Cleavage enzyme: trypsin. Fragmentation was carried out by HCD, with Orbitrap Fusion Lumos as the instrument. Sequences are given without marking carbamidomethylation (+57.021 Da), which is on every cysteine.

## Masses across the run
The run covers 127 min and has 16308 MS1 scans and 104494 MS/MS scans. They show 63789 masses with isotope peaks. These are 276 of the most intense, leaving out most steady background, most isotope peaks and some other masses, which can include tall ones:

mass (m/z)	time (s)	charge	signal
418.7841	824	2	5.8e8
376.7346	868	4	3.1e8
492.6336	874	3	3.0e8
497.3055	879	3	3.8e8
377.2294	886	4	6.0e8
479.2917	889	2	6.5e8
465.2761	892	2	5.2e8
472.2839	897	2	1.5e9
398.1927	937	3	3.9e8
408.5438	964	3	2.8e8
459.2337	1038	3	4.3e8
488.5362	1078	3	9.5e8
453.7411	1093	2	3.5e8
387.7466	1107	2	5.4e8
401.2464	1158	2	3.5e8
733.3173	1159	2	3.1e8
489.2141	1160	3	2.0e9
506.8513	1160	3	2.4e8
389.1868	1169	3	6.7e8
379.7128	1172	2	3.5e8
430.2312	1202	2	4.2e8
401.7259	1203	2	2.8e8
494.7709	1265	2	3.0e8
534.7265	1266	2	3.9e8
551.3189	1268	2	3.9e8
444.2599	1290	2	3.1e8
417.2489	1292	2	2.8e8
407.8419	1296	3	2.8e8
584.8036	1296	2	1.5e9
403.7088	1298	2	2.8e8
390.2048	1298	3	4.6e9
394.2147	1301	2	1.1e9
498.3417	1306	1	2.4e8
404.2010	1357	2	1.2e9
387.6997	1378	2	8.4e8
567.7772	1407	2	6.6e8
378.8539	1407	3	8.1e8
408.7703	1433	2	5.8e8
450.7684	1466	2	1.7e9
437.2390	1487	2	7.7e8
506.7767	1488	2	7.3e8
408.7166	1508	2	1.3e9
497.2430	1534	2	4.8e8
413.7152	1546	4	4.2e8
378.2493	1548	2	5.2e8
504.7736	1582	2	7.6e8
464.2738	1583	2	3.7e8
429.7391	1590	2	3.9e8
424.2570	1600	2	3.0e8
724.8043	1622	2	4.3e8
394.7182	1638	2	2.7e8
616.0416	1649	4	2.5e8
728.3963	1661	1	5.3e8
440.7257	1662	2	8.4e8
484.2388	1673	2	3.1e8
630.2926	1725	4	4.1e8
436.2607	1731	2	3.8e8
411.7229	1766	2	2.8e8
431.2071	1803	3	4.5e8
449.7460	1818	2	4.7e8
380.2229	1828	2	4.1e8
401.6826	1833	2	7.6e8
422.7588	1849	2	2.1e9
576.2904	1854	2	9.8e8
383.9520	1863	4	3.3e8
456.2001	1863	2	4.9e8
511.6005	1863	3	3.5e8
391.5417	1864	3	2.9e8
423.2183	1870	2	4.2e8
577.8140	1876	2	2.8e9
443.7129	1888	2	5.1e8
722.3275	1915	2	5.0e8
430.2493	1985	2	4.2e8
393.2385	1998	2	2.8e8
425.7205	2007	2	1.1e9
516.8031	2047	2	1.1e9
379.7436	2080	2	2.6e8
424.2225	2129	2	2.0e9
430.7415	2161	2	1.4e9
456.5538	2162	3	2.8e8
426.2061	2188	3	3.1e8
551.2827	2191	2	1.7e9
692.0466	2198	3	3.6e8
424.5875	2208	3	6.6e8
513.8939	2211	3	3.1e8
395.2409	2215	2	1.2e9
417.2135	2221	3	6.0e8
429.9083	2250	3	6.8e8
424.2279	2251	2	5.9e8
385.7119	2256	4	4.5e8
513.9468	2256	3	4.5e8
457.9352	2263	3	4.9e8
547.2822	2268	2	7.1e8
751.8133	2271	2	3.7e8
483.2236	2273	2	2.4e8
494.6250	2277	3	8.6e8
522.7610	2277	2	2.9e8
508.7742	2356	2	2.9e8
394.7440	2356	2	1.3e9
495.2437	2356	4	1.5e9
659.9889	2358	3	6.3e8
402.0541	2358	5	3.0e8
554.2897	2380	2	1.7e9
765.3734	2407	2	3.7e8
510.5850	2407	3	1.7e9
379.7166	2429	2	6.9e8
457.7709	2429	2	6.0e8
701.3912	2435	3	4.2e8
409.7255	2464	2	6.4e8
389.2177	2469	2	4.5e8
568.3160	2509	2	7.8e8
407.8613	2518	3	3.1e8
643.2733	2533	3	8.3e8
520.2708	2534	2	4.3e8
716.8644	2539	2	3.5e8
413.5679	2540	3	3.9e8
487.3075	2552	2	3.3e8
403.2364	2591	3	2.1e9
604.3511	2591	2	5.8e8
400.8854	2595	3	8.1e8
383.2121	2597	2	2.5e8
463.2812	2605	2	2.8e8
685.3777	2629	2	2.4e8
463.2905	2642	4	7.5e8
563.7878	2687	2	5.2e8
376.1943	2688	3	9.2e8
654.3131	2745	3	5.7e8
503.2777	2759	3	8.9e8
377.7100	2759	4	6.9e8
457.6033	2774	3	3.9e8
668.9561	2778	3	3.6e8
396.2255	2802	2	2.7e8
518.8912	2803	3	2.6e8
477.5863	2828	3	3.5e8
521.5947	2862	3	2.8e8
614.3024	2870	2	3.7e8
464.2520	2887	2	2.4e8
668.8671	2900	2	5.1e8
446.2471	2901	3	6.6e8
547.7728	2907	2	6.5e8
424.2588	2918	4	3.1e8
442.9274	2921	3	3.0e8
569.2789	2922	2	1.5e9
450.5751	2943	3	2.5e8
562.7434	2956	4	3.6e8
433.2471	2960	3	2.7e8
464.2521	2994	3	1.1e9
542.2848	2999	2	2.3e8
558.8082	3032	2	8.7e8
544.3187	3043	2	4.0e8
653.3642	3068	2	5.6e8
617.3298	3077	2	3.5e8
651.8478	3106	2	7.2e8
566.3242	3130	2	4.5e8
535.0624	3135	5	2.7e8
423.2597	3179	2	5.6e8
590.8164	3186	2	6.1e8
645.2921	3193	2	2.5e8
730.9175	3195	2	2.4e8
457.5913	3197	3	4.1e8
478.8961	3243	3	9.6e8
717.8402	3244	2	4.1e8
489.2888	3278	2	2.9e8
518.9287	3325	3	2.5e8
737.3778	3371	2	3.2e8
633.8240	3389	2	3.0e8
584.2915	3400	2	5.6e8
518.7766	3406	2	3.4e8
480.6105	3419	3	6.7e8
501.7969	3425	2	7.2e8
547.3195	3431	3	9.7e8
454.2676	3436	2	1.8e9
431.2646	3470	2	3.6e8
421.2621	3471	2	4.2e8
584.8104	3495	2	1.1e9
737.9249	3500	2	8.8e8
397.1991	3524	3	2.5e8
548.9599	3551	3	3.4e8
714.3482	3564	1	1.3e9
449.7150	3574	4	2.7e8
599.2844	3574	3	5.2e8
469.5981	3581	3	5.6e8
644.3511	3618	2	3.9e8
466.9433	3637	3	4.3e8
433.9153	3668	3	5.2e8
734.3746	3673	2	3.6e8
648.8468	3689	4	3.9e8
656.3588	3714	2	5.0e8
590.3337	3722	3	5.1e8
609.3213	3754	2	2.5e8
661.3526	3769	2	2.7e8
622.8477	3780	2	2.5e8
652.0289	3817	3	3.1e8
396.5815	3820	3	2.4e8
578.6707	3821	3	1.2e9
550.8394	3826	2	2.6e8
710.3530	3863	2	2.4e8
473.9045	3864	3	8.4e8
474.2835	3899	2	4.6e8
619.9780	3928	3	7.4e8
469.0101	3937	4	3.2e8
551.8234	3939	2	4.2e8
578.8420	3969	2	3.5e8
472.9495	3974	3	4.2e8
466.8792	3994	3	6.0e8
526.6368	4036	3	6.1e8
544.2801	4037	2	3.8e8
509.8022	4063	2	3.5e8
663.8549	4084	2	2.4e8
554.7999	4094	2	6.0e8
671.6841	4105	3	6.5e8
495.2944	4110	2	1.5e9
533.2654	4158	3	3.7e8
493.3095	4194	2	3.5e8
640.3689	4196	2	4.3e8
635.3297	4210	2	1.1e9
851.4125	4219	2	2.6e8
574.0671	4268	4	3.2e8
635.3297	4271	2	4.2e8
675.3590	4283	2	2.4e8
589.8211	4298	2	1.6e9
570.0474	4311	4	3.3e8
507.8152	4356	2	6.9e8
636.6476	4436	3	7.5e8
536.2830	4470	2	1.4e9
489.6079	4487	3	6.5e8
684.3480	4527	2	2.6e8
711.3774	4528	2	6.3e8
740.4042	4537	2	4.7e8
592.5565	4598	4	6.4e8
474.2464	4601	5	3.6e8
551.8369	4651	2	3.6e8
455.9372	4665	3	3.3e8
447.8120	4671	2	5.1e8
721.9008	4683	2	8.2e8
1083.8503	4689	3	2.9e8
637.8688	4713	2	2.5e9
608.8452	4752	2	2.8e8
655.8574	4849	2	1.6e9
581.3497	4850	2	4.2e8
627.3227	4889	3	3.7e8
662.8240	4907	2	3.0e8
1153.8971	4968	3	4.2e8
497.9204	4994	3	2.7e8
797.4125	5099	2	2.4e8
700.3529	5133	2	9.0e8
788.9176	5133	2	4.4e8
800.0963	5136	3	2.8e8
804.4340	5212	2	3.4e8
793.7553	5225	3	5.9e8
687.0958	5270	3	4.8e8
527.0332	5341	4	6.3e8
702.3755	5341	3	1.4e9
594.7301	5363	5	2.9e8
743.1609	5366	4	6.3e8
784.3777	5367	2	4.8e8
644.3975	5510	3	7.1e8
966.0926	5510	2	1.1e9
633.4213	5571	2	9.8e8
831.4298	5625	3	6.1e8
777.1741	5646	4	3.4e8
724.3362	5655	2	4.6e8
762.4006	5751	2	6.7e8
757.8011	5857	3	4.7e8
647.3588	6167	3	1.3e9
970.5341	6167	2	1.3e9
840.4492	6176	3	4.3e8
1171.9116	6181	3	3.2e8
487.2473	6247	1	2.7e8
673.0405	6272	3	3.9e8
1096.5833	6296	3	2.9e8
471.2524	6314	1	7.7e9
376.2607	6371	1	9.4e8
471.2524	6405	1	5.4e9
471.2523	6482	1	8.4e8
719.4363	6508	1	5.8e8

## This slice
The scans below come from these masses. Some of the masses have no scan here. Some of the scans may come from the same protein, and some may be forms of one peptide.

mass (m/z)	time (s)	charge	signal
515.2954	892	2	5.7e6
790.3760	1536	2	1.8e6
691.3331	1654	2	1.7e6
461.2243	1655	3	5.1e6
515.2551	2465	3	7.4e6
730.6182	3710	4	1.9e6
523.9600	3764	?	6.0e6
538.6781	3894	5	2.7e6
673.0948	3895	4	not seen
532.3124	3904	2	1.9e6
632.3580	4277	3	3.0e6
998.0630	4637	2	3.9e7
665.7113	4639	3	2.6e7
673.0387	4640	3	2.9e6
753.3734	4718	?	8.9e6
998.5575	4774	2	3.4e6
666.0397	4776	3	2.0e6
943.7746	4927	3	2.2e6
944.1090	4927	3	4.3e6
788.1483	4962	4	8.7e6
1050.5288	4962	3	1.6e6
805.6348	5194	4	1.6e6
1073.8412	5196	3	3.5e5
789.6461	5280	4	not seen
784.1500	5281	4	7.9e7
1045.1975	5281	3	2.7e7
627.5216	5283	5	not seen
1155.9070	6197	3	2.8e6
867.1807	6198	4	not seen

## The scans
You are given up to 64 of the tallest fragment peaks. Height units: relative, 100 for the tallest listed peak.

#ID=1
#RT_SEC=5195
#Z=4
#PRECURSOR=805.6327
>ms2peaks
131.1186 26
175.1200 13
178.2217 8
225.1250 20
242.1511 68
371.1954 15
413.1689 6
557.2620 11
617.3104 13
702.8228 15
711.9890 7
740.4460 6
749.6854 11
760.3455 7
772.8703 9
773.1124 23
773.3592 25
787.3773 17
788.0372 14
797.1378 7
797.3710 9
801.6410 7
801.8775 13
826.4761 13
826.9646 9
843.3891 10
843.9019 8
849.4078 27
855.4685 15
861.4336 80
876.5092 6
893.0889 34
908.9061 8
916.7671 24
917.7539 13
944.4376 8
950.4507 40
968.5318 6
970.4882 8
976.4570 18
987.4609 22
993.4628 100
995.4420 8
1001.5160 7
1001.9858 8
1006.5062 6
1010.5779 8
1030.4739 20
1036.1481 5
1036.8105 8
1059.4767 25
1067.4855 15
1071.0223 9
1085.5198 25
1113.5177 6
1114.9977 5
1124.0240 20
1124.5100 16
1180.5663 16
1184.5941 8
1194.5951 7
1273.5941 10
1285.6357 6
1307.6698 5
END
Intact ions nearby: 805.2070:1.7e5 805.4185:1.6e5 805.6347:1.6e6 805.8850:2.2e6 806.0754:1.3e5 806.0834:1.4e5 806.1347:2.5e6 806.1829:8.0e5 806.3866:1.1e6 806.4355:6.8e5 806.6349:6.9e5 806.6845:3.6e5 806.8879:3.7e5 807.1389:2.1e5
Annotated peaks:
175.12	y1
225.13	b2-17
242.15	b2
371.20	b3
557.26	y9(2+)
617.31	y5
702.82	y12(2+)
711.99	y18(3+)
749.69	y19(3+)
760.35	y13(2+)
787.38	y20(3+)
849.41	y21(3+)
861.43	y7
893.09	y22(3+)
916.77	y23(3+)
950.45	y24(3+)
976.46	y8
993.46	y25(3+)
1036.15	y26(3+)
1067.49	y18(2+)
1113.52	y9
1124.02	y19(2+)
1180.57	y20(2+)
1273.59	y21(2+)
First choice: LQETAMWLLSQQRDDGSFHDPFPVMDR, probability 0.99

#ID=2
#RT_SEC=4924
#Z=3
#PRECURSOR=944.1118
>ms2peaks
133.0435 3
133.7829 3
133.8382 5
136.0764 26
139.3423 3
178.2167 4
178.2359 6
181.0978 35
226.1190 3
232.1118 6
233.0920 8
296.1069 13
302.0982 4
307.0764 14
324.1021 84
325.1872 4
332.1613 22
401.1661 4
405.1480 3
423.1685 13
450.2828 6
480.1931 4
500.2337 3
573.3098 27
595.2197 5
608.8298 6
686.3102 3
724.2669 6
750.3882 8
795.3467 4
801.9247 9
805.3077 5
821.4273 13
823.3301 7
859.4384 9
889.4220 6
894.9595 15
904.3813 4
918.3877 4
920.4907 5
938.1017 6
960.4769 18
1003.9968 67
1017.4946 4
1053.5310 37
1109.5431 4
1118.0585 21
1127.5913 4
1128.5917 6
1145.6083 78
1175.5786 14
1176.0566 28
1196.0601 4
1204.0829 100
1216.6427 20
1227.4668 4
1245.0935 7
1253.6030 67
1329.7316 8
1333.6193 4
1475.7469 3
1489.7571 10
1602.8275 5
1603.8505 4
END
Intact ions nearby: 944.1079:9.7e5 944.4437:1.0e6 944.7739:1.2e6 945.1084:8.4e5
Annotated peaks:
133.04	immonium C(cam)
136.08	immonium Y
226.12	int. PQ
296.11	a2
302.10	int. GDE
324.10	b2
325.19	int. PQV
401.17	int. VGDE
423.17	b3
450.28	y3
480.19	b4
573.31	y10(2+)
595.22	b5
608.83	y11(2+)
724.27	b6
750.39	y6
801.92	y14(2+)
805.31	b7-18
821.43	y7
823.33	b7
859.44	y15(2+)
889.42	y24(3+)
894.96	y16(2+)
920.49	y8
938.10	p-17(3+)
960.48	y17(2+)
1004.00	y18(2+)
1053.53	y19(2+)
1109.54	y20-17(2+)
1118.06	y20(2+)
1127.59	y10-18
1128.59	y10-17
1145.61	y10
1175.58	y21(2+)
1204.08	y22(2+)
1216.64	y11
1227.47	b11
1245.09	y23-17(2+)
1253.60	y23(2+)
1329.73	y12
1333.62	y24(2+)
1489.76	y13
1602.83	y14
First choice: YCVGDEVSMADLCLAPQVANADRFK via the M+1 peak, probability 0.99

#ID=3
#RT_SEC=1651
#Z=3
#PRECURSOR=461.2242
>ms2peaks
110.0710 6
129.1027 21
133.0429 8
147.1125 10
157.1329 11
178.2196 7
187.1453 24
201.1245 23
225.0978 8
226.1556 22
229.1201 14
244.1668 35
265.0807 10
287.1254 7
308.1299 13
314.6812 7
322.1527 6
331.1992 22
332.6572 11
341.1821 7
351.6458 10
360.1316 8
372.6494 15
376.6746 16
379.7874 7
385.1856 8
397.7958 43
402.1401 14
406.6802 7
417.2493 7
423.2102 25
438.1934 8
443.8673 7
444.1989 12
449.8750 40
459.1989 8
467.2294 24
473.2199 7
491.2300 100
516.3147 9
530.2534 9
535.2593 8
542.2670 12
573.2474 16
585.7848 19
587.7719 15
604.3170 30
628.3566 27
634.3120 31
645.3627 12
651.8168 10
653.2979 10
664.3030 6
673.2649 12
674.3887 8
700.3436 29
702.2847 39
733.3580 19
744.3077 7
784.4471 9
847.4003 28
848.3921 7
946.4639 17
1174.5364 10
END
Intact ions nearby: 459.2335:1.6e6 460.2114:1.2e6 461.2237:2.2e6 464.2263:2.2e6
Annotated peaks:
110.07	immonium H
129.10	y1-18
133.04	immonium C(cam)
147.11	y1
226.16	y2-18
244.17	y2
322.15	int. PSH
331.20	y3
423.21	y11(3+)
473.22	y4-18
491.23	y4
535.26	b5
542.27	y9(2+)
585.78	y10(2+)
604.32	y5
634.31	y11(2+)
664.30	int. PSHVNE
733.36	y6
847.40	y7
946.46	y8
First choice: NPSHVNELCSPK, probability 0.99

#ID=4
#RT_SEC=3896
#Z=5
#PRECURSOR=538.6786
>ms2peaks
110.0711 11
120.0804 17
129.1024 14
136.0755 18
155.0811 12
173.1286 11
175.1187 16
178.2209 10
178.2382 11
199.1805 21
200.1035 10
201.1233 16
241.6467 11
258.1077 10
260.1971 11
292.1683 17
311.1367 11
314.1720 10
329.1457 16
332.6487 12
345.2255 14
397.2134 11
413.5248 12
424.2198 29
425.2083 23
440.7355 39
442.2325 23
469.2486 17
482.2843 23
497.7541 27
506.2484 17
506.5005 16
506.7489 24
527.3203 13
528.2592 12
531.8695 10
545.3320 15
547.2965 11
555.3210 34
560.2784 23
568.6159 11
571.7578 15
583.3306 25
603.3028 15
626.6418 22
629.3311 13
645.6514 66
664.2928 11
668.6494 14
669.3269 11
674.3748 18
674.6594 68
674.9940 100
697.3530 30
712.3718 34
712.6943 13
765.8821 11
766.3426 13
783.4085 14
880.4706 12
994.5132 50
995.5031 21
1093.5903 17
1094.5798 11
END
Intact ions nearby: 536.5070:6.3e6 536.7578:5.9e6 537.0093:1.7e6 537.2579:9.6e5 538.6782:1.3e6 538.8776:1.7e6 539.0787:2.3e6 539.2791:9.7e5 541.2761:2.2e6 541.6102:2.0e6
Annotated peaks:
110.07	immonium H
120.08	immonium F
136.08	immonium Y
155.08	int. GP
173.13	int. LS-28
175.12	y1
200.10	b2
201.12	int. LS
241.65	y4(2+)
258.11	int. GAE
292.17	y5(2+)
311.14	b3-18
314.17	int. AEL
329.15	b3
345.23	y3
424.22	b4-18
425.21	b4-17
440.74	y8(2+)
442.23	b4
469.25	y9(2+)
482.28	y4
497.75	y10(2+)
527.32	a5
547.30	y11(2+)
555.32	b5
583.33	y5
626.64	y17(3+)
645.65	y18(3+)
674.66	y19(3+)
674.99	y19(3+) iso1
697.35	y13(2+)
712.37	y6
765.88	y14(2+)
783.41	y7
880.47	y8
994.51	y10
995.50	b10-17
1093.59	y11
First choice: QAELLLSGAEFHHYVGGPAETHAVR, probability 0.99

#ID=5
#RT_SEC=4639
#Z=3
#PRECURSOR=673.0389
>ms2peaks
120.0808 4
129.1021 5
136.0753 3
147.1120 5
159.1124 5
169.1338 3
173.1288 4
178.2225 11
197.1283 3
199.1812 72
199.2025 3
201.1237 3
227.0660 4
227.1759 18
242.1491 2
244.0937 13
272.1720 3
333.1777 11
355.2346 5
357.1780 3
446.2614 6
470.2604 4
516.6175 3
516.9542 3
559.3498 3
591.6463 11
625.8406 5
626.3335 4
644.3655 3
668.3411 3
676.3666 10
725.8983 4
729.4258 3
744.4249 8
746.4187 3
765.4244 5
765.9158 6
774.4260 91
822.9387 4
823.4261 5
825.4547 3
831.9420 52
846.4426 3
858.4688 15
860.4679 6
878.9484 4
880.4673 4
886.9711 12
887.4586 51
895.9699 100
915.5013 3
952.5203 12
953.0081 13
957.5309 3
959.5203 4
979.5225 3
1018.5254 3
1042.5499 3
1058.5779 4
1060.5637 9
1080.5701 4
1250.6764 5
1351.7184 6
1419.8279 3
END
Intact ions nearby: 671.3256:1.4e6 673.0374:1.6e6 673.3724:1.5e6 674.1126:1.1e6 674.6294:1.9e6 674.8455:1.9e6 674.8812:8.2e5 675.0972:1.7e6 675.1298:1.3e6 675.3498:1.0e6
Annotated peaks: -
First choice: no reliable match

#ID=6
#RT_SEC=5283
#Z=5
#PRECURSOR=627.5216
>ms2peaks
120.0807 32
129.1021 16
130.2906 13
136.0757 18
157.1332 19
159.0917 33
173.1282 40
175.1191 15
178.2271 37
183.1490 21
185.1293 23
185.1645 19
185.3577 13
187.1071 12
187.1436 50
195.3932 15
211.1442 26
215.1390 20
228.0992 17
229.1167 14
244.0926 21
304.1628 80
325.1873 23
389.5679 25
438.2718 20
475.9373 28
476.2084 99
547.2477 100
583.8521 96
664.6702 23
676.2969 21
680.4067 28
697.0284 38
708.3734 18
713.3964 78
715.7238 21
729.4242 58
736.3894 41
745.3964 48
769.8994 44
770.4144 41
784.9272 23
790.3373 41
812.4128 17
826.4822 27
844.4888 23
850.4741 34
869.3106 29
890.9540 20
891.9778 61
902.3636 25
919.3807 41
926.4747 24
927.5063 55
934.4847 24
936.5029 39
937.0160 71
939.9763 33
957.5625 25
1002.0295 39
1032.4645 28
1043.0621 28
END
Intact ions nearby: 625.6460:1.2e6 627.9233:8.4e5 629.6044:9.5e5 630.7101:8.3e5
Annotated peaks:
175.12	y1
183.15	int. PL-28
187.14	a2
211.14	int. PL
215.14	b2
244.09	int. EN
304.16	y2
438.27	b4-18
476.21	y4
547.25	y5
676.30	y6
736.39	b13-18(2+)
745.40	b13(2+)
770.41	b7-17
784.93	b14-18(2+)
790.34	y7
850.47	b15(2+)
891.98	b16-18(2+)
902.36	y8-17
919.38	y8
927.51	b17-18(2+)
936.50	b17(2+)
1002.03	b18(2+)
1032.46	y9
1043.06	b19-17(2+)
First choice: TILQMSLDHHIVTPLTAMVIENEAGDER, probability 0.90

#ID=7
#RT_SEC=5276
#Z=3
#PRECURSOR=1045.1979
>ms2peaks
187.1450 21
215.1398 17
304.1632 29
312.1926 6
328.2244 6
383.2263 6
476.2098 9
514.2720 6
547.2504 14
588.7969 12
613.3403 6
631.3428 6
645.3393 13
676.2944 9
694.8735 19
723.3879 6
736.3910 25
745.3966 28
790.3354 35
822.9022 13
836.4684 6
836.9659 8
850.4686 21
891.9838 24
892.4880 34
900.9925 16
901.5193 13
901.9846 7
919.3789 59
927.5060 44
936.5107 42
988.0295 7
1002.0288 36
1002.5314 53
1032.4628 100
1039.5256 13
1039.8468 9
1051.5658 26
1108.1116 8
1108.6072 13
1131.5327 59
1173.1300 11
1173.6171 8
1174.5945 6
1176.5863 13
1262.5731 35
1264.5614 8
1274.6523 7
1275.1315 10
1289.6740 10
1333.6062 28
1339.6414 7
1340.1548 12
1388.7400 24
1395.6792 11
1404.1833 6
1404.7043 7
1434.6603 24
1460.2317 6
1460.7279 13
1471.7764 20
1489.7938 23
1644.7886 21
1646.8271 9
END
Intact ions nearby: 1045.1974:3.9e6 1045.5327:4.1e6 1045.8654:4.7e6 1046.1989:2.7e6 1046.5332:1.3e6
The same neutral mass as scan 6, at another charge and at about the same time. The peaks in common include that scan's b18(2+), y2, y4, y5, y6, y7, y8 and y9.
Annotated peaks:
187.15	a2
215.14	b2
304.16	y2
312.19	int. TPL
328.22	b3
476.21	y4
514.27	int. PLTAM
547.25	y5
588.80	b10(2+)
613.34	int. PLTAMV
645.34	b11(2+)
676.29	y6
694.87	b12(2+)
736.39	b13-18(2+)
745.40	b13(2+)
790.34	y7
822.90	y15(2+)
850.47	b15(2+)
891.98	b16-18(2+)
892.49	b16-18(2+) iso1
900.99	b16(2+)
919.38	y8
927.51	b17-18(2+)
936.51	b17(2+)
1002.03	b18(2+)
1002.53	b18(2+) iso1
1032.46	y9
1039.53	b9
1051.57	b19(2+)
1108.11	b20(2+)
1108.61	b20(2+) iso1
1131.53	y10
1176.59	b10
1262.57	y11
1289.67	b11
1333.61	y12
1388.74	b12
1434.66	y13
1460.23	y26(2+)
1460.73	y26(2+) iso1
1471.78	b13-18
1489.79	b13
1644.79	y15
First choice: TILQMSLDHHIVTPLTAMVIENEAGDER, probability 0.99

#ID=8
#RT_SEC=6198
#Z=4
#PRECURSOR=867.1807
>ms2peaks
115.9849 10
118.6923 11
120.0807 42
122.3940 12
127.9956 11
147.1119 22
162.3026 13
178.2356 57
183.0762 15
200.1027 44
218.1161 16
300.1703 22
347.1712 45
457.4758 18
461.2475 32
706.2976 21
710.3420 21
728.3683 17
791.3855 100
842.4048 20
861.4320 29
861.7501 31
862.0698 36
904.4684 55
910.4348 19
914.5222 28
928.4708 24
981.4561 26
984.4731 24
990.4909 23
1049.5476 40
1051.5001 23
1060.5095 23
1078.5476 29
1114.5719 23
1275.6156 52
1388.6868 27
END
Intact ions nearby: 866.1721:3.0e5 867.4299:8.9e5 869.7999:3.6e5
Annotated peaks:
120.08	immonium F
147.11	y1
300.17	b2
461.25	y3
710.34	b6-17
791.39	y6
904.47	y7
910.43	b8-18
1275.62	y10
1388.69	y11
First choice: IWDVNVNSVVNTFTMGSNVLDQQLGCLWQK, probability 0.90

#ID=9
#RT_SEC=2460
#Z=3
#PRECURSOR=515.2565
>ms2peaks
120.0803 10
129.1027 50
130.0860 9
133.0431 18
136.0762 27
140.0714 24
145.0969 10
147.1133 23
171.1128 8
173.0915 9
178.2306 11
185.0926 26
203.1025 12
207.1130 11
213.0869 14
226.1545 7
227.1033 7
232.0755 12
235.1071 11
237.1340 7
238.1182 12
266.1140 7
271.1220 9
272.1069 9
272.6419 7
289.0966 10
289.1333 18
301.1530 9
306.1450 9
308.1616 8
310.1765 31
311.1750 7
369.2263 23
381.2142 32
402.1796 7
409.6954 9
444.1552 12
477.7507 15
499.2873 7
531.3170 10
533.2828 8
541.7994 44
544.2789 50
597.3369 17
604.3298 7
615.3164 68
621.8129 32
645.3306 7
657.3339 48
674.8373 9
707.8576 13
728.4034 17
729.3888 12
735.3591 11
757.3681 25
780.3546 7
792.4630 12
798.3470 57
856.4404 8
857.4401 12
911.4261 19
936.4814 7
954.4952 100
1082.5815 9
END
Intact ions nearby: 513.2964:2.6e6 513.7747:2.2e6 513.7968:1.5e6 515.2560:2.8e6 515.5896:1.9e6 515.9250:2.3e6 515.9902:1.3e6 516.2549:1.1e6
Annotated peaks:
129.10	y1-18
130.09	y1-17
133.04	immonium C(cam)
136.08	immonium Y
145.10	int. TA-28
147.11	y1
173.09	int. TA
203.10	a2
207.11	int. AY-28
213.09	b2-18
226.15	int. KP
227.10	int. PE
232.08	int. AC
235.11	int. AY
272.64	y4(2+)
289.13	int. CK
306.15	int. AYA
308.16	y5(2+)
310.18	y2
381.21	y3
444.16	b4-18
477.75	y8(2+)
533.28	y9-17(2+)
541.80	y9(2+)
544.28	y4
615.32	y5
621.81	y10(2+)
645.33	int. PEIAYA
657.33	y11(2+)
707.86	y12(2+)
728.40	y6
798.35	b7-18
857.44	y7
911.43	b8-18
936.48	y8-18
954.50	y8
1082.58	y9
First choice: ETACKPEIAYAYK, probability 0.99

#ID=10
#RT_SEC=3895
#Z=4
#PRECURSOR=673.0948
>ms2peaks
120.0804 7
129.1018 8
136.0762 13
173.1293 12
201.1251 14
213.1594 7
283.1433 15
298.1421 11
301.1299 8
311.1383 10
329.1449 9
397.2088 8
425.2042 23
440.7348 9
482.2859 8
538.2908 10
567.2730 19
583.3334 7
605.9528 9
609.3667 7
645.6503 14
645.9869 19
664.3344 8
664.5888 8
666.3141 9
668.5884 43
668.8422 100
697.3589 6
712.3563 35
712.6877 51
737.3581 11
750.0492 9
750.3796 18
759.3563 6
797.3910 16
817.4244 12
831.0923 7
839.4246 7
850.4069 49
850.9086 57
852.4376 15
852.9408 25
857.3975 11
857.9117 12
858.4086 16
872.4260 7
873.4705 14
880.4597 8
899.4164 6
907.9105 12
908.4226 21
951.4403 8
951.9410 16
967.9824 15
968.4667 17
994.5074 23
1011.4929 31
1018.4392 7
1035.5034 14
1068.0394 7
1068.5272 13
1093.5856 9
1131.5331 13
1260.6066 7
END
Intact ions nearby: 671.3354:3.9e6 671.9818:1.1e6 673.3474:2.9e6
Same neutral mass as scan 4, at another charge and at about the same time. Shared peaks include that scan's y4, y5, y8, y8(2+), y10, y11, y13(2+) and y18(3+).
Annotated peaks:
120.08	immonium F
136.08	immonium Y
283.14	int. GGPA
298.14	int. PAE
311.14	b3-18
329.14	b3
425.20	b4-17
440.73	y8(2+)
482.29	y4
538.29	b5-17
583.33	y5
645.65	y18(3+)
645.99	y18(3+) iso1
668.59	p-18(4+)
668.84	p-17(4+)
697.36	y13(2+)
712.36	y20(3+)
712.69	y20(3+) iso1
750.05	y21(3+)
750.38	y21(3+) iso1
839.42	y15(2+)
880.46	y8
967.98	y18(2+)
994.51	y10
1011.49	y19(2+)
1068.04	y20(2+)
1093.59	y11
First choice: QAELLLSGAEFHHYVGGPAETHAVR, probability 0.99

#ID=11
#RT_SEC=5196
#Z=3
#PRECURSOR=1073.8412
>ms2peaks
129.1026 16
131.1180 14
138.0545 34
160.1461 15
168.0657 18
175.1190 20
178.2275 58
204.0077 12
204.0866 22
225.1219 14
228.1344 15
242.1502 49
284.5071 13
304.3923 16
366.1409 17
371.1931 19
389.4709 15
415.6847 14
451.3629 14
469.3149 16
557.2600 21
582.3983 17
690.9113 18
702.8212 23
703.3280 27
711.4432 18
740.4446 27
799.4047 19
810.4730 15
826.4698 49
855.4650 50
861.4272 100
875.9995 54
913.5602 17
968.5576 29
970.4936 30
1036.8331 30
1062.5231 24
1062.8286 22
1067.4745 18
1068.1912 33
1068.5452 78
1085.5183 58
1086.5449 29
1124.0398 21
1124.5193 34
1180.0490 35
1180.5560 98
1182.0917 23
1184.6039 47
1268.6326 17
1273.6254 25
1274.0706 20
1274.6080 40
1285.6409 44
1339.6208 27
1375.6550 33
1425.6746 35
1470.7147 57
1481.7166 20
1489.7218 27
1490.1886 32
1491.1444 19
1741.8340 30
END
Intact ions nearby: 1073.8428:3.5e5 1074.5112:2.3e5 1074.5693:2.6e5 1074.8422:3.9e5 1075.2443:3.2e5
Same neutral mass as scan 1, in a different charge state and at about the same time. The peaks in common include that scan's b2, b3, y1, y7, y9(2+), y12(2+), y18(2+) and y20(2+).
Annotated peaks:
175.12	y1
225.12	b2-17
242.15	b2
371.19	b3
557.26	y9(2+)
702.82	y12(2+)
703.33	y12(2+) iso1
861.43	y7
1067.47	y18(2+)
1068.55	b9-18
1180.05	b20(2+)
1180.56	y20(2+)
First choice: LQETAMWLLSQQRDDGSFHDPFPVMDR, probability 0.90

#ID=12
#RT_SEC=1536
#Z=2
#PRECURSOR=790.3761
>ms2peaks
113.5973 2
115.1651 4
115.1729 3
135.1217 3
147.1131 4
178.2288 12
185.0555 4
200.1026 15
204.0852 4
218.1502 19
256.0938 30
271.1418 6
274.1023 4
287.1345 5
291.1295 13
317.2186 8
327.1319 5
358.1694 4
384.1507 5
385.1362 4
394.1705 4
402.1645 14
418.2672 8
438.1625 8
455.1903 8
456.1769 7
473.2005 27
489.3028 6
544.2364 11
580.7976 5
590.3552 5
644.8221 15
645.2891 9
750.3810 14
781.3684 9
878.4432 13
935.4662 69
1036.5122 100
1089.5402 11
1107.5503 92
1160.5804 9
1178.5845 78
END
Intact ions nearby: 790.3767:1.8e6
Annotated peaks:
147.11	y1
185.06	b2-18
200.10	int. AQ
218.15	y2
256.09	b3-18
271.14	int. AQA
274.10	b3
287.13	int. SAQ
317.22	y3
384.15	b4-18
385.14	b4-17
402.16	b4
418.27	y4
455.19	b5-18
456.18	b5-17
473.20	b5
489.30	y5
544.24	b6
580.80	y12-18(2+)
590.36	y6
644.82	y13-18(2+)
645.29	b7
750.38	y7
781.37	p-18(2+)
878.44	y8
935.47	y9
1036.51	y10
1089.54	y11-18
1107.55	y11
1160.58	y12-18
1178.58	y12
First choice: DSAQAATGQCTATVAK, probability 0.99

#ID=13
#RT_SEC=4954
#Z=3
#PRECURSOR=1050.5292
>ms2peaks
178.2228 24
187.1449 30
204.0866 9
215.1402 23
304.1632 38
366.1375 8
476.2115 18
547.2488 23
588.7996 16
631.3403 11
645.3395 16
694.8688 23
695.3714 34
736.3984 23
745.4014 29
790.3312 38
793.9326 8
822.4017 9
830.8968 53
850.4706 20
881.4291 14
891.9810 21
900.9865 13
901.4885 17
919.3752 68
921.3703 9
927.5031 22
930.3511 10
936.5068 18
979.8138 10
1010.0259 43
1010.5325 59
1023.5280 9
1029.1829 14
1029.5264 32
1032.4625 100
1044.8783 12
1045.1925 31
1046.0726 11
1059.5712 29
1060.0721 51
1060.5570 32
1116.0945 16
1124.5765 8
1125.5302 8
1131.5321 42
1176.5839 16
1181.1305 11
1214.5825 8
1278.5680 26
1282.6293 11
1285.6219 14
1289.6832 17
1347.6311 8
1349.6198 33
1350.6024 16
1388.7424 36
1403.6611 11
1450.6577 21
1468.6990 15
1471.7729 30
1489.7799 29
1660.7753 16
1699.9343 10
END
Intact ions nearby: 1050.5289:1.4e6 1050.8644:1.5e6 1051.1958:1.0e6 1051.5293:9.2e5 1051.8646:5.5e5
Against scan 7, the neutral mass is about 15.99 Da heavier. The peaks in common include that scan's b17(2+), y2, y4, y5, y7, y8, y9 and y10. Shifted by that mass, divided by the ion's charge: scan 7's b18(2+) to 1010.03, b19(2+) to 1059.57, b20(2+) to 1116.09, y11 to 1278.57, y12 to 1349.62.
Annotated peaks:
187.14	a2
215.14	b2
304.16	y2
476.21	y4
547.25	y5
588.80	b10(2+)
645.34	b11(2+)
694.87	b12(2+)
695.37	b12(2+) iso1
736.40	b13-18(2+)
745.40	b13(2+)
790.33	y7
793.93	b14(2+)
830.90	y15(2+)
850.47	b15(2+)
881.43	y16(2+)
891.98	b16-18(2+)
900.99	b16(2+)
901.49	b16(2+) iso1
919.38	y8
927.50	b17-18(2+)
936.51	b17(2+)
1010.03	b18(2+)
1010.53	b18(2+) iso1
1032.46	y9
1059.57	b19(2+)
1060.07	b19(2+) iso1
1116.09	b20(2+)
1124.58	y20(2+)
1131.53	y10
1176.58	b10
1278.57	y11
1289.68	b11
1347.63	y24(2+)
1349.62	y12
1388.74	b12
1450.66	y13
1471.77	b13-18
1489.78	b13
1660.78	y15
1699.93	b15
First choice: TILQMSLDHHIVTPLTAM(+15.99)VIENEAGDER, probability 0.99

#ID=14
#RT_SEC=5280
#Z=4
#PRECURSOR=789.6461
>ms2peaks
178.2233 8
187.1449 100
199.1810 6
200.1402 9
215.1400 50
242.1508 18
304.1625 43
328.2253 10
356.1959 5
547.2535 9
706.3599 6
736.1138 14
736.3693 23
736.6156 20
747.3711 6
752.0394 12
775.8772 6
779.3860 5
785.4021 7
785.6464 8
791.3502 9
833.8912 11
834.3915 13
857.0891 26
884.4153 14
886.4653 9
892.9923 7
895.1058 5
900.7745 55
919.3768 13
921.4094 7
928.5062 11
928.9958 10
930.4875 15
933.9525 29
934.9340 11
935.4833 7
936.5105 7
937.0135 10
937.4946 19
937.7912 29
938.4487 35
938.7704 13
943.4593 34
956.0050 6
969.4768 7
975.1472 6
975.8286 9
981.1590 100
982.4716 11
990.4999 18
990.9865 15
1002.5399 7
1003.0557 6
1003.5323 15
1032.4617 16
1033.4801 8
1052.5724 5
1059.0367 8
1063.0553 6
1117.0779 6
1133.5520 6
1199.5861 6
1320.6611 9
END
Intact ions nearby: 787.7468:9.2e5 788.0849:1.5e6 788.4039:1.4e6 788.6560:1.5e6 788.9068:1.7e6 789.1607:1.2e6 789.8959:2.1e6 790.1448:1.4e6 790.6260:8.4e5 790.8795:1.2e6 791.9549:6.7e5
Annotated peaks: -
First choice: no reliable match

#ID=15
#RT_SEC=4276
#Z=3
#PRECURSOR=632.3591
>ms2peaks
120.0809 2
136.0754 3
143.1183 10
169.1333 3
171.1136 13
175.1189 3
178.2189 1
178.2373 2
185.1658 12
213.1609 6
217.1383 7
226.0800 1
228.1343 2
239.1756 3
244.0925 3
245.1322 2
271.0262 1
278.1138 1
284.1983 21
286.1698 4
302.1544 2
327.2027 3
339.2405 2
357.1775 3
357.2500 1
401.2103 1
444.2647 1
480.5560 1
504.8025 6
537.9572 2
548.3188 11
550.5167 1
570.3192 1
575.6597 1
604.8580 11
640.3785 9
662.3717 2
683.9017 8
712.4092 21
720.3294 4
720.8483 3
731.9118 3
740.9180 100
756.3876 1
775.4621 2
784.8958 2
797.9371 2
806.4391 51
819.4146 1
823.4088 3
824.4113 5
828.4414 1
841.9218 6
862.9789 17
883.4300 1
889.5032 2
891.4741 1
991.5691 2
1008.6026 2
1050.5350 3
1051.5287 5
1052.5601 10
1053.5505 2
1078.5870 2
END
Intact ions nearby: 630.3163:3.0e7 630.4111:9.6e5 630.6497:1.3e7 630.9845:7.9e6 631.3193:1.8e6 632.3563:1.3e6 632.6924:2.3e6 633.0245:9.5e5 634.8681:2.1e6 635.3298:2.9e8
Annotated peaks:
143.12	a2
171.11	b2
175.12	y1
185.17	int. VL-28
213.16	int. VL
217.14	int. LM-28
245.13	int. LM
284.20	b3
302.15	int. LMG
401.21	y3
504.80	y9(2+)
537.96	y16(3+)
548.32	y10(2+)
575.66	y17(3+)
604.86	y11(2+)
640.38	y12(2+)
683.90	y13(2+)
712.41	y14(2+)
731.91	y15-18(2+)
740.92	y15(2+)
806.44	y16(2+)
862.98	y17(2+)
991.57	y9-17
1008.60	y9
First choice: AVLMGGSALSPAAVIRPER, probability 0.99

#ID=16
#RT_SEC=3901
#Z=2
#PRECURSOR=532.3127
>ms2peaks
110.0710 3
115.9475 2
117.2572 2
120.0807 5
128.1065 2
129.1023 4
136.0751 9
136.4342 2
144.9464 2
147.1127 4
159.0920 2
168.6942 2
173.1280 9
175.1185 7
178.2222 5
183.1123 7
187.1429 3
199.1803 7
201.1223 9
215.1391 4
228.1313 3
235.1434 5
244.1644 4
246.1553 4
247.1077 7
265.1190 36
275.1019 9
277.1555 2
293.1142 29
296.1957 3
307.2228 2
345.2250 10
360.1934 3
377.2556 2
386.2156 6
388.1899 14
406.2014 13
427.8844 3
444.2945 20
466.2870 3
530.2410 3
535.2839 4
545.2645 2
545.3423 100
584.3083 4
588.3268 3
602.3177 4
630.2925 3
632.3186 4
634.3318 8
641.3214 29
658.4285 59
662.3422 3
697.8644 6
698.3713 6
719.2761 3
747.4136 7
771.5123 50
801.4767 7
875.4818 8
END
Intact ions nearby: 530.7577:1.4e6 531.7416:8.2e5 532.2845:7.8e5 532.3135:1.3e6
Annotated peaks:
136.08	immonium Y
173.13	int. TV-28
175.12	y1
183.11	int. TV-18
187.14	int. IT-28
201.12	int. TV
215.14	int. IT
246.16	y2
265.12	a2
275.10	b2-18
277.16	int. YL
293.11	b2
345.23	y3
377.26	y7-18(2+)
388.19	b3-18
406.20	b3
444.29	y4
545.34	y5
602.32	b5-18
658.43	y6
771.51	y7
First choice: EYLITVVAR, probability 0.99

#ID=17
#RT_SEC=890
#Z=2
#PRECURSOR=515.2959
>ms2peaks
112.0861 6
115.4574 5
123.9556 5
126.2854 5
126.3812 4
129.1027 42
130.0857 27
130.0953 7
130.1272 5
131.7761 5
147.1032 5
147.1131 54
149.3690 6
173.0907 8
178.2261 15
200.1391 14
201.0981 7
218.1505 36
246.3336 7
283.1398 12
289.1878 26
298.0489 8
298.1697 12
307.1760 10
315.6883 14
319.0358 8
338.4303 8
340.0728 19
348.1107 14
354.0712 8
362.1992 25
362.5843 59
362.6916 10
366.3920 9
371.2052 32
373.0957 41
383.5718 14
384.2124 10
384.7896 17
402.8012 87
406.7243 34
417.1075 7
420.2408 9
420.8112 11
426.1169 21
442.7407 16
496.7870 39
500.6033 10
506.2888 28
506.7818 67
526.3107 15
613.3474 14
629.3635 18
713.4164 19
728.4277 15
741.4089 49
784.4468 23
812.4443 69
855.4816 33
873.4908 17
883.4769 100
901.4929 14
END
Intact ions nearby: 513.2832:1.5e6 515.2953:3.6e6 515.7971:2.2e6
Annotated peaks:
112.09	immonium R-17
129.10	y1-18
130.09	y1-17
147.11	y1
200.14	y2-18
218.15	y2
289.19	y3
298.17	b6-18(2+)
307.18	b6(2+)
362.20	b7-18(2+)
362.69	b7-17(2+)
371.21	b7(2+)
406.72	b8(2+)
506.29	p-18(2+)
506.78	p-17(2+)
526.31	b5
613.35	b6
741.41	b7
784.45	a8
812.44	b8
855.48	y9-18
873.49	y9
883.48	b9
First choice: RALANSQAAK, probability 0.98

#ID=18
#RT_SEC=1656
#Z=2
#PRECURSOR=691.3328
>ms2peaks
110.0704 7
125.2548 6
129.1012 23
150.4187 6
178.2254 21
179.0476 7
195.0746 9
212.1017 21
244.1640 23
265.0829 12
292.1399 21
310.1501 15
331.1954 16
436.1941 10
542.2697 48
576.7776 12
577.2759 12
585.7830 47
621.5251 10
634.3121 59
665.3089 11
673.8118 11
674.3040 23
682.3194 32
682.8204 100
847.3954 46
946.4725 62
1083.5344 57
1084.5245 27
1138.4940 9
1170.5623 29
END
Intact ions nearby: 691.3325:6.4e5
The same neutral mass as scan 3, at another charge and at about the same time. Recurring here: scan 3's y2, y3, y7, y8, y9(2+), y10(2+) and y11(2+).
Annotated peaks:
110.07	immonium H
129.10	y1-18
195.07	b2-17
212.10	b2
244.16	y2
331.20	y3
436.19	b4
542.27	y9(2+)
576.78	y10-18(2+)
577.28	y10-17(2+)
585.78	y10(2+)
634.31	y11(2+)
682.32	p-18(2+)
682.82	p-17(2+)
847.40	y7
946.47	y8
1083.53	y9
1138.49	b10
1170.56	y10
First choice: NPSHVNELCSPK, probability 0.99

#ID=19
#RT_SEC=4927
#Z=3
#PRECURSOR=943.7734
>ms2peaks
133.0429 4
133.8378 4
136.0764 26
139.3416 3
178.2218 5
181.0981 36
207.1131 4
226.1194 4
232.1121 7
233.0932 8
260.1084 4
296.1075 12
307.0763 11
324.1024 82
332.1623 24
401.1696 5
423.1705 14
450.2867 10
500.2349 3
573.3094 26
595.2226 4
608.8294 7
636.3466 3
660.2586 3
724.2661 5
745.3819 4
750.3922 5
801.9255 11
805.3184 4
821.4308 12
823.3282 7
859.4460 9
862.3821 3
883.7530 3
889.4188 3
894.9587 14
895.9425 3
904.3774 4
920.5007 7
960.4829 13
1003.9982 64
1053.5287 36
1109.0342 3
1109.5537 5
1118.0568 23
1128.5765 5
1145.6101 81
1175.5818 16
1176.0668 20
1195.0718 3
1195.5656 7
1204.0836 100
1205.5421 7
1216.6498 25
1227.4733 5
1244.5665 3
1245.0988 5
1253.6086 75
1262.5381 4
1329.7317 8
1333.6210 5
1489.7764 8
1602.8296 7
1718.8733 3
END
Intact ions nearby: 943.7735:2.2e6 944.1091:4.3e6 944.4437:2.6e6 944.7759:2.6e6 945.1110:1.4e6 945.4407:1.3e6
Annotated peaks:
133.04	immonium C(cam)
136.08	immonium Y
226.12	int. PQ
232.11	int. CV-28
260.11	int. CV
296.11	a2
324.10	b2
401.17	int. VGDE
423.17	b3
450.29	y3
573.31	y10(2+)
595.22	b5
608.83	y11(2+)
636.35	y5
724.27	b6
745.38	y13(2+)
750.39	y6
801.93	y14(2+)
805.32	b7-18
821.43	y7
823.33	b7
859.45	y15(2+)
889.42	y24(3+)
894.96	y16(2+)
920.50	y8
960.48	y17(2+)
1004.00	y18(2+)
1053.53	y19(2+)
1109.03	y20-18(2+)
1109.55	y20-17(2+)
1118.06	y20(2+)
1128.58	y10-17
1145.61	y10
1175.58	y21(2+)
1195.07	y22-18(2+)
1195.57	y22-17(2+)
1204.08	y22(2+)
1216.65	y11
1227.47	b11
1245.10	y23-17(2+)
1253.61	y23(2+)
1329.73	y12
1333.62	y24(2+)
1489.78	y13
1602.83	y14
First choice: YCVGDEVSMADLCLAPQVANADRFK, probability 0.99

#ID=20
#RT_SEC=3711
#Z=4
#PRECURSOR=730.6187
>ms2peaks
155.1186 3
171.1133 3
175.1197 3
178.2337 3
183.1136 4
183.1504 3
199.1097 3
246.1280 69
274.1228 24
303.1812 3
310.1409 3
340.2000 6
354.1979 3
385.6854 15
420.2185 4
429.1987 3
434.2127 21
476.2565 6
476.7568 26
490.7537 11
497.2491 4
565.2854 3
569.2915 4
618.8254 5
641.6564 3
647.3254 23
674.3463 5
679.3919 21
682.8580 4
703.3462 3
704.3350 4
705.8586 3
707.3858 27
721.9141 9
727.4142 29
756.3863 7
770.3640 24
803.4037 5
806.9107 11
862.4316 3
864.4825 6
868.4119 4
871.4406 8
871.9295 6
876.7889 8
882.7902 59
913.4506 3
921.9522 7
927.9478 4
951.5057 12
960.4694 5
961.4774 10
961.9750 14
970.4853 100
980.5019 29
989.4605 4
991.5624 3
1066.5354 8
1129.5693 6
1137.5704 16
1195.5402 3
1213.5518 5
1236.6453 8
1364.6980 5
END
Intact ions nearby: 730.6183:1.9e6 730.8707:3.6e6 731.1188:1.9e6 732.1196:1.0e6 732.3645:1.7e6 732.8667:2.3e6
Annotated peaks:
171.11	int. VA
175.12	y1
199.11	int. PT
246.13	a2
274.12	b2
303.18	y2
385.69	b6(2+)
429.20	int. PTET
434.21	b7(2+)
476.26	y8(2+)
490.75	b8(2+)
497.25	int. PDRQ
569.29	y10(2+)
618.83	y11(2+)
647.33	y17(3+)
674.35	y12-17(2+)
682.86	y12(2+)
707.39	int. PDRQPI
727.41	y6
756.39	y13(2+)
770.36	b6
806.91	y14(2+)
862.43	y15-18(2+)
864.48	y7
871.44	y15(2+)
882.79	y23(3+)
913.45	y16-17(2+)
921.95	y16(2+)
951.51	y8
961.48	y17-18(2+)
961.98	y17-17(2+)
970.49	y17(2+)
980.50	b8
1066.54	y9
1137.57	y10
1236.65	y11
1364.70	y12
First choice: CLPDRQPIPTETFQVADSHPEVVQR, probability 0.99

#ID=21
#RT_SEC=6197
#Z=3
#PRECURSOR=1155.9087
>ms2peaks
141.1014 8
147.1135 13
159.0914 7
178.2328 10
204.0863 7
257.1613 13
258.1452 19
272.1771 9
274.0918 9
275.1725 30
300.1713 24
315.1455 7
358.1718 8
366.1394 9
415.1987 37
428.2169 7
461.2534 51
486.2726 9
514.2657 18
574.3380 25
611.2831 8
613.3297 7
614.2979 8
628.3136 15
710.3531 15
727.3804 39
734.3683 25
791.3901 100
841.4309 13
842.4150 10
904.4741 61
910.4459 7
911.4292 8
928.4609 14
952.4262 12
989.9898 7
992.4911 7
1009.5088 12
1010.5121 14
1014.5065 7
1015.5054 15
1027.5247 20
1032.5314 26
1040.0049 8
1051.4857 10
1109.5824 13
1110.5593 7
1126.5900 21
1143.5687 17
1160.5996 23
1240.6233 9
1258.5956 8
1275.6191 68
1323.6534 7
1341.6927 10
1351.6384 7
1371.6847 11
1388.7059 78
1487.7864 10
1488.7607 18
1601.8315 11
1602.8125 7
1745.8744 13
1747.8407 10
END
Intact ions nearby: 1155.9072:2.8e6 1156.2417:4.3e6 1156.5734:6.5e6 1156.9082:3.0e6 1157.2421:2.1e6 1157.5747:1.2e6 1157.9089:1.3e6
Same neutral mass as scan 8, at another charge and at about the same time. The peaks in common include scan 8's b2, y1, y3, y6, y7, y10 and y11.
Annotated peaks:
147.11	y1
159.09	immonium W
257.16	y2-18
258.15	y2-17
272.18	a2
275.17	y2
300.17	b2
315.15	int. WQ
358.17	int. GSNV
415.20	b3
428.22	int. DVNV
461.25	y3
486.27	a4
514.27	b4
574.34	y4
611.28	b5-17
628.31	b5
710.35	b6-17
727.38	b6
734.37	y5
791.39	y6
841.43	b7
904.47	y7
910.45	b8-18
911.43	b8-17
928.46	b8
1009.51	b9-18
1010.51	b9-17
1015.51	y8-17
1027.52	b9
1032.53	y8
1109.58	b10-17
1126.59	b10
1143.57	y9-17
1160.60	y9
1240.62	b11
1258.60	y10-17
1275.62	y10
1341.69	b12
1371.68	y11-17
1388.71	y11
1487.79	y12
1488.76	b13
1601.83	y13
1745.87	y15
First choice: IWDVNVNSVVNTFTMGSNVLDQQLGCLWQK, probability 0.99

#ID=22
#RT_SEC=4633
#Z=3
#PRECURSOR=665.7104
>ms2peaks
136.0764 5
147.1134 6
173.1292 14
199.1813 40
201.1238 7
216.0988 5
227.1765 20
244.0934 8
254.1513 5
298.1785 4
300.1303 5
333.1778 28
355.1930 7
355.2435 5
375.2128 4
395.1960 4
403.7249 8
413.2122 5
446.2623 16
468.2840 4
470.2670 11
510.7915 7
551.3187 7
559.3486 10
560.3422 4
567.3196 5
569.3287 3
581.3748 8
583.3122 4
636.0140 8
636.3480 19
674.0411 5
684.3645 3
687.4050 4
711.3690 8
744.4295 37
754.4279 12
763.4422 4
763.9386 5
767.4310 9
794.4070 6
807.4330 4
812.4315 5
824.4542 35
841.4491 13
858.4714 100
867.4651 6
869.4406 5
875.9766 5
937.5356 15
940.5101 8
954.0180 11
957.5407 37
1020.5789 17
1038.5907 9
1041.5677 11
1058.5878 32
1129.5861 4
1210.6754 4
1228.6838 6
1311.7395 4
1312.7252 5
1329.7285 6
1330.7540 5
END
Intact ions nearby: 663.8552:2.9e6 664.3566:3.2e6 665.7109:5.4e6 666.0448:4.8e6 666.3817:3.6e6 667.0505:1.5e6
Annotated peaks:
147.11	y1
173.13	int. VT-28
199.18	a2
201.12	int. VT
216.10	int. QD-28
227.18	b2
244.09	int. QD
298.18	int. PVT
300.13	int. NGQ
333.18	y3
446.26	y4
468.28	int. PVTGL
470.27	b4
559.35	y5
567.32	b5
569.33	int. PVTGLT
687.41	y6
744.43	y7
754.43	y15-18(2+)
763.44	y15(2+)
763.94	y15(2+) iso1
767.43	b7
807.43	b8-17
812.43	y16-17(2+)
824.45	b8
841.45	y8-17
858.47	y8
875.98	y17-18(2+)
937.54	b9
940.51	y9-17
957.54	y9
1020.58	b10-18
1038.59	b10
1041.57	y10-17
1058.59	y10
1210.68	y12-18
1228.68	y12
1311.74	y13-18
1312.73	y13-17
1329.73	y13
First choice: LIQDPVTGLTVNGQIIGEK, probability 0.99

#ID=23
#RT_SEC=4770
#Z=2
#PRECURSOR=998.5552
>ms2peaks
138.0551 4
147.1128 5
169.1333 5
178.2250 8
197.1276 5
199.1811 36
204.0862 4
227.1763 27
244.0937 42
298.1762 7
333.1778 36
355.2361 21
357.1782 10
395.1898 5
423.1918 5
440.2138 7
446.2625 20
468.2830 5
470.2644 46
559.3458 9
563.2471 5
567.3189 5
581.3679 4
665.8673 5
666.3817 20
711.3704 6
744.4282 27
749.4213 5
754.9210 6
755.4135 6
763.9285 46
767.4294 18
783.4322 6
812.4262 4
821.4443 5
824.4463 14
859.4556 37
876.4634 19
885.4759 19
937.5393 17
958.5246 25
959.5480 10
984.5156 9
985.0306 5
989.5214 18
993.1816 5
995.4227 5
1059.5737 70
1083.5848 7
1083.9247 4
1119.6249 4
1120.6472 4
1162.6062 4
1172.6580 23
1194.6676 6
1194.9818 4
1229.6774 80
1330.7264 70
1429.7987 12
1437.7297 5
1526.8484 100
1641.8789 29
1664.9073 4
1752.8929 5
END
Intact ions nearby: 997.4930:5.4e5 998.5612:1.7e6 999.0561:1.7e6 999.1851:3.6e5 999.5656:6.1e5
Against scan 22, this peptide measures about 0.99 Da heavier. Recurring here: that scan's b7, b8, b9, y1, y3, y4, y5 and y7. Shifted by that mass: that scan's y8 to 859.46, y9 to 958.52, y10 to 1059.57, y12 to 1229.68, y13 to 1330.73.
Annotated peaks:
147.11	y1
169.13	int. PV-28
197.13	int. PV
199.18	a2
227.18	b2
244.09	int. QD
298.18	int. PVT
333.18	y3
355.24	b3
357.18	int. IQD
440.21	int. QDPV
446.26	y4
468.28	int. PVTGL
470.26	b4
559.35	y5
567.32	b5
665.87	y13(2+)
666.38	b6
744.43	y7
749.42	b7-18
754.92	y15-18(2+)
755.41	y15-17(2+)
763.93	y15(2+)
767.43	b7
821.44	y16(2+)
824.45	b8
859.46	y8
876.46	y17-18(2+)
885.48	y17(2+)
937.54	b9
958.52	y9
1059.57	y10
1172.66	y11
1229.68	y12
1330.73	y13
1429.80	y14
1526.85	y15
1641.88	y16
1752.89	y17-17
First choice: LIQDPVTGLTVN(+0.98)GQIIGEK, probability 0.99

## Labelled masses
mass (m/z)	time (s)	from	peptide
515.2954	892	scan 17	RALANSQAAK
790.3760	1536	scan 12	DSAQAATGQCTATVAK
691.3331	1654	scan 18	NPSHVNELCSPK
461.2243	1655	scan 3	NPSHVNELCSPK
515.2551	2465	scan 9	ETACKPEIAYAYK
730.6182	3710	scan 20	CLPDRQPIPTETFQVADSHPEVVQR
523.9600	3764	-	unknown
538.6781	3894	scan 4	QAELLLSGAEFHHYVGGPAETHAVR
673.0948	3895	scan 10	QAELLLSGAEFHHYVGGPAETHAVR
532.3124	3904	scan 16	EYLITVVAR
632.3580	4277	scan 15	AVLMGGSALSPAAVIRPER
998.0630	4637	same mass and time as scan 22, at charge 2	LIQDPVTGLTVNGQIIGEK
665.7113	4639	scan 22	LIQDPVTGLTVNGQIIGEK
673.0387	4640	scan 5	unknown
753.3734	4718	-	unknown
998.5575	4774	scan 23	LIQDPVTGLTVN(+0.98)GQIIGEK
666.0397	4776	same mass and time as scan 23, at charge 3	LIQDPVTGLTVN(+0.98)GQIIGEK
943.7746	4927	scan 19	YCVGDEVSMADLCLAPQVANADRFK
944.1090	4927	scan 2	YCVGDEVSMADLCLAPQVANADRFK via the M+1 peak
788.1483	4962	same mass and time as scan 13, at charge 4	TILQMSLDHHIVTPLTAM(+15.99)VIENEAGDER
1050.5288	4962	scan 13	TILQMSLDHHIVTPLTAM(+15.99)VIENEAGDER
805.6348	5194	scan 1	LQETAMWLLSQQRDDGSFHDPFPVMDR
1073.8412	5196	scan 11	LQETAMWLLSQQRDDGSFHDPFPVMDR
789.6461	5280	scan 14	unknown
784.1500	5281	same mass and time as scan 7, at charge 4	TILQMSLDHHIVTPLTAMVIENEAGDER
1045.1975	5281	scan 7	TILQMSLDHHIVTPLTAMVIENEAGDER
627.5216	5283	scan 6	TILQMSLDHHIVTPLTAMVIENEAGDER
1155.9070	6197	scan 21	IWDVNVNSVVNTFTMGSNVLDQQLGCLWQK
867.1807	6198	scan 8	IWDVNVNSVVNTFTMGSNVLDQQLGCLWQK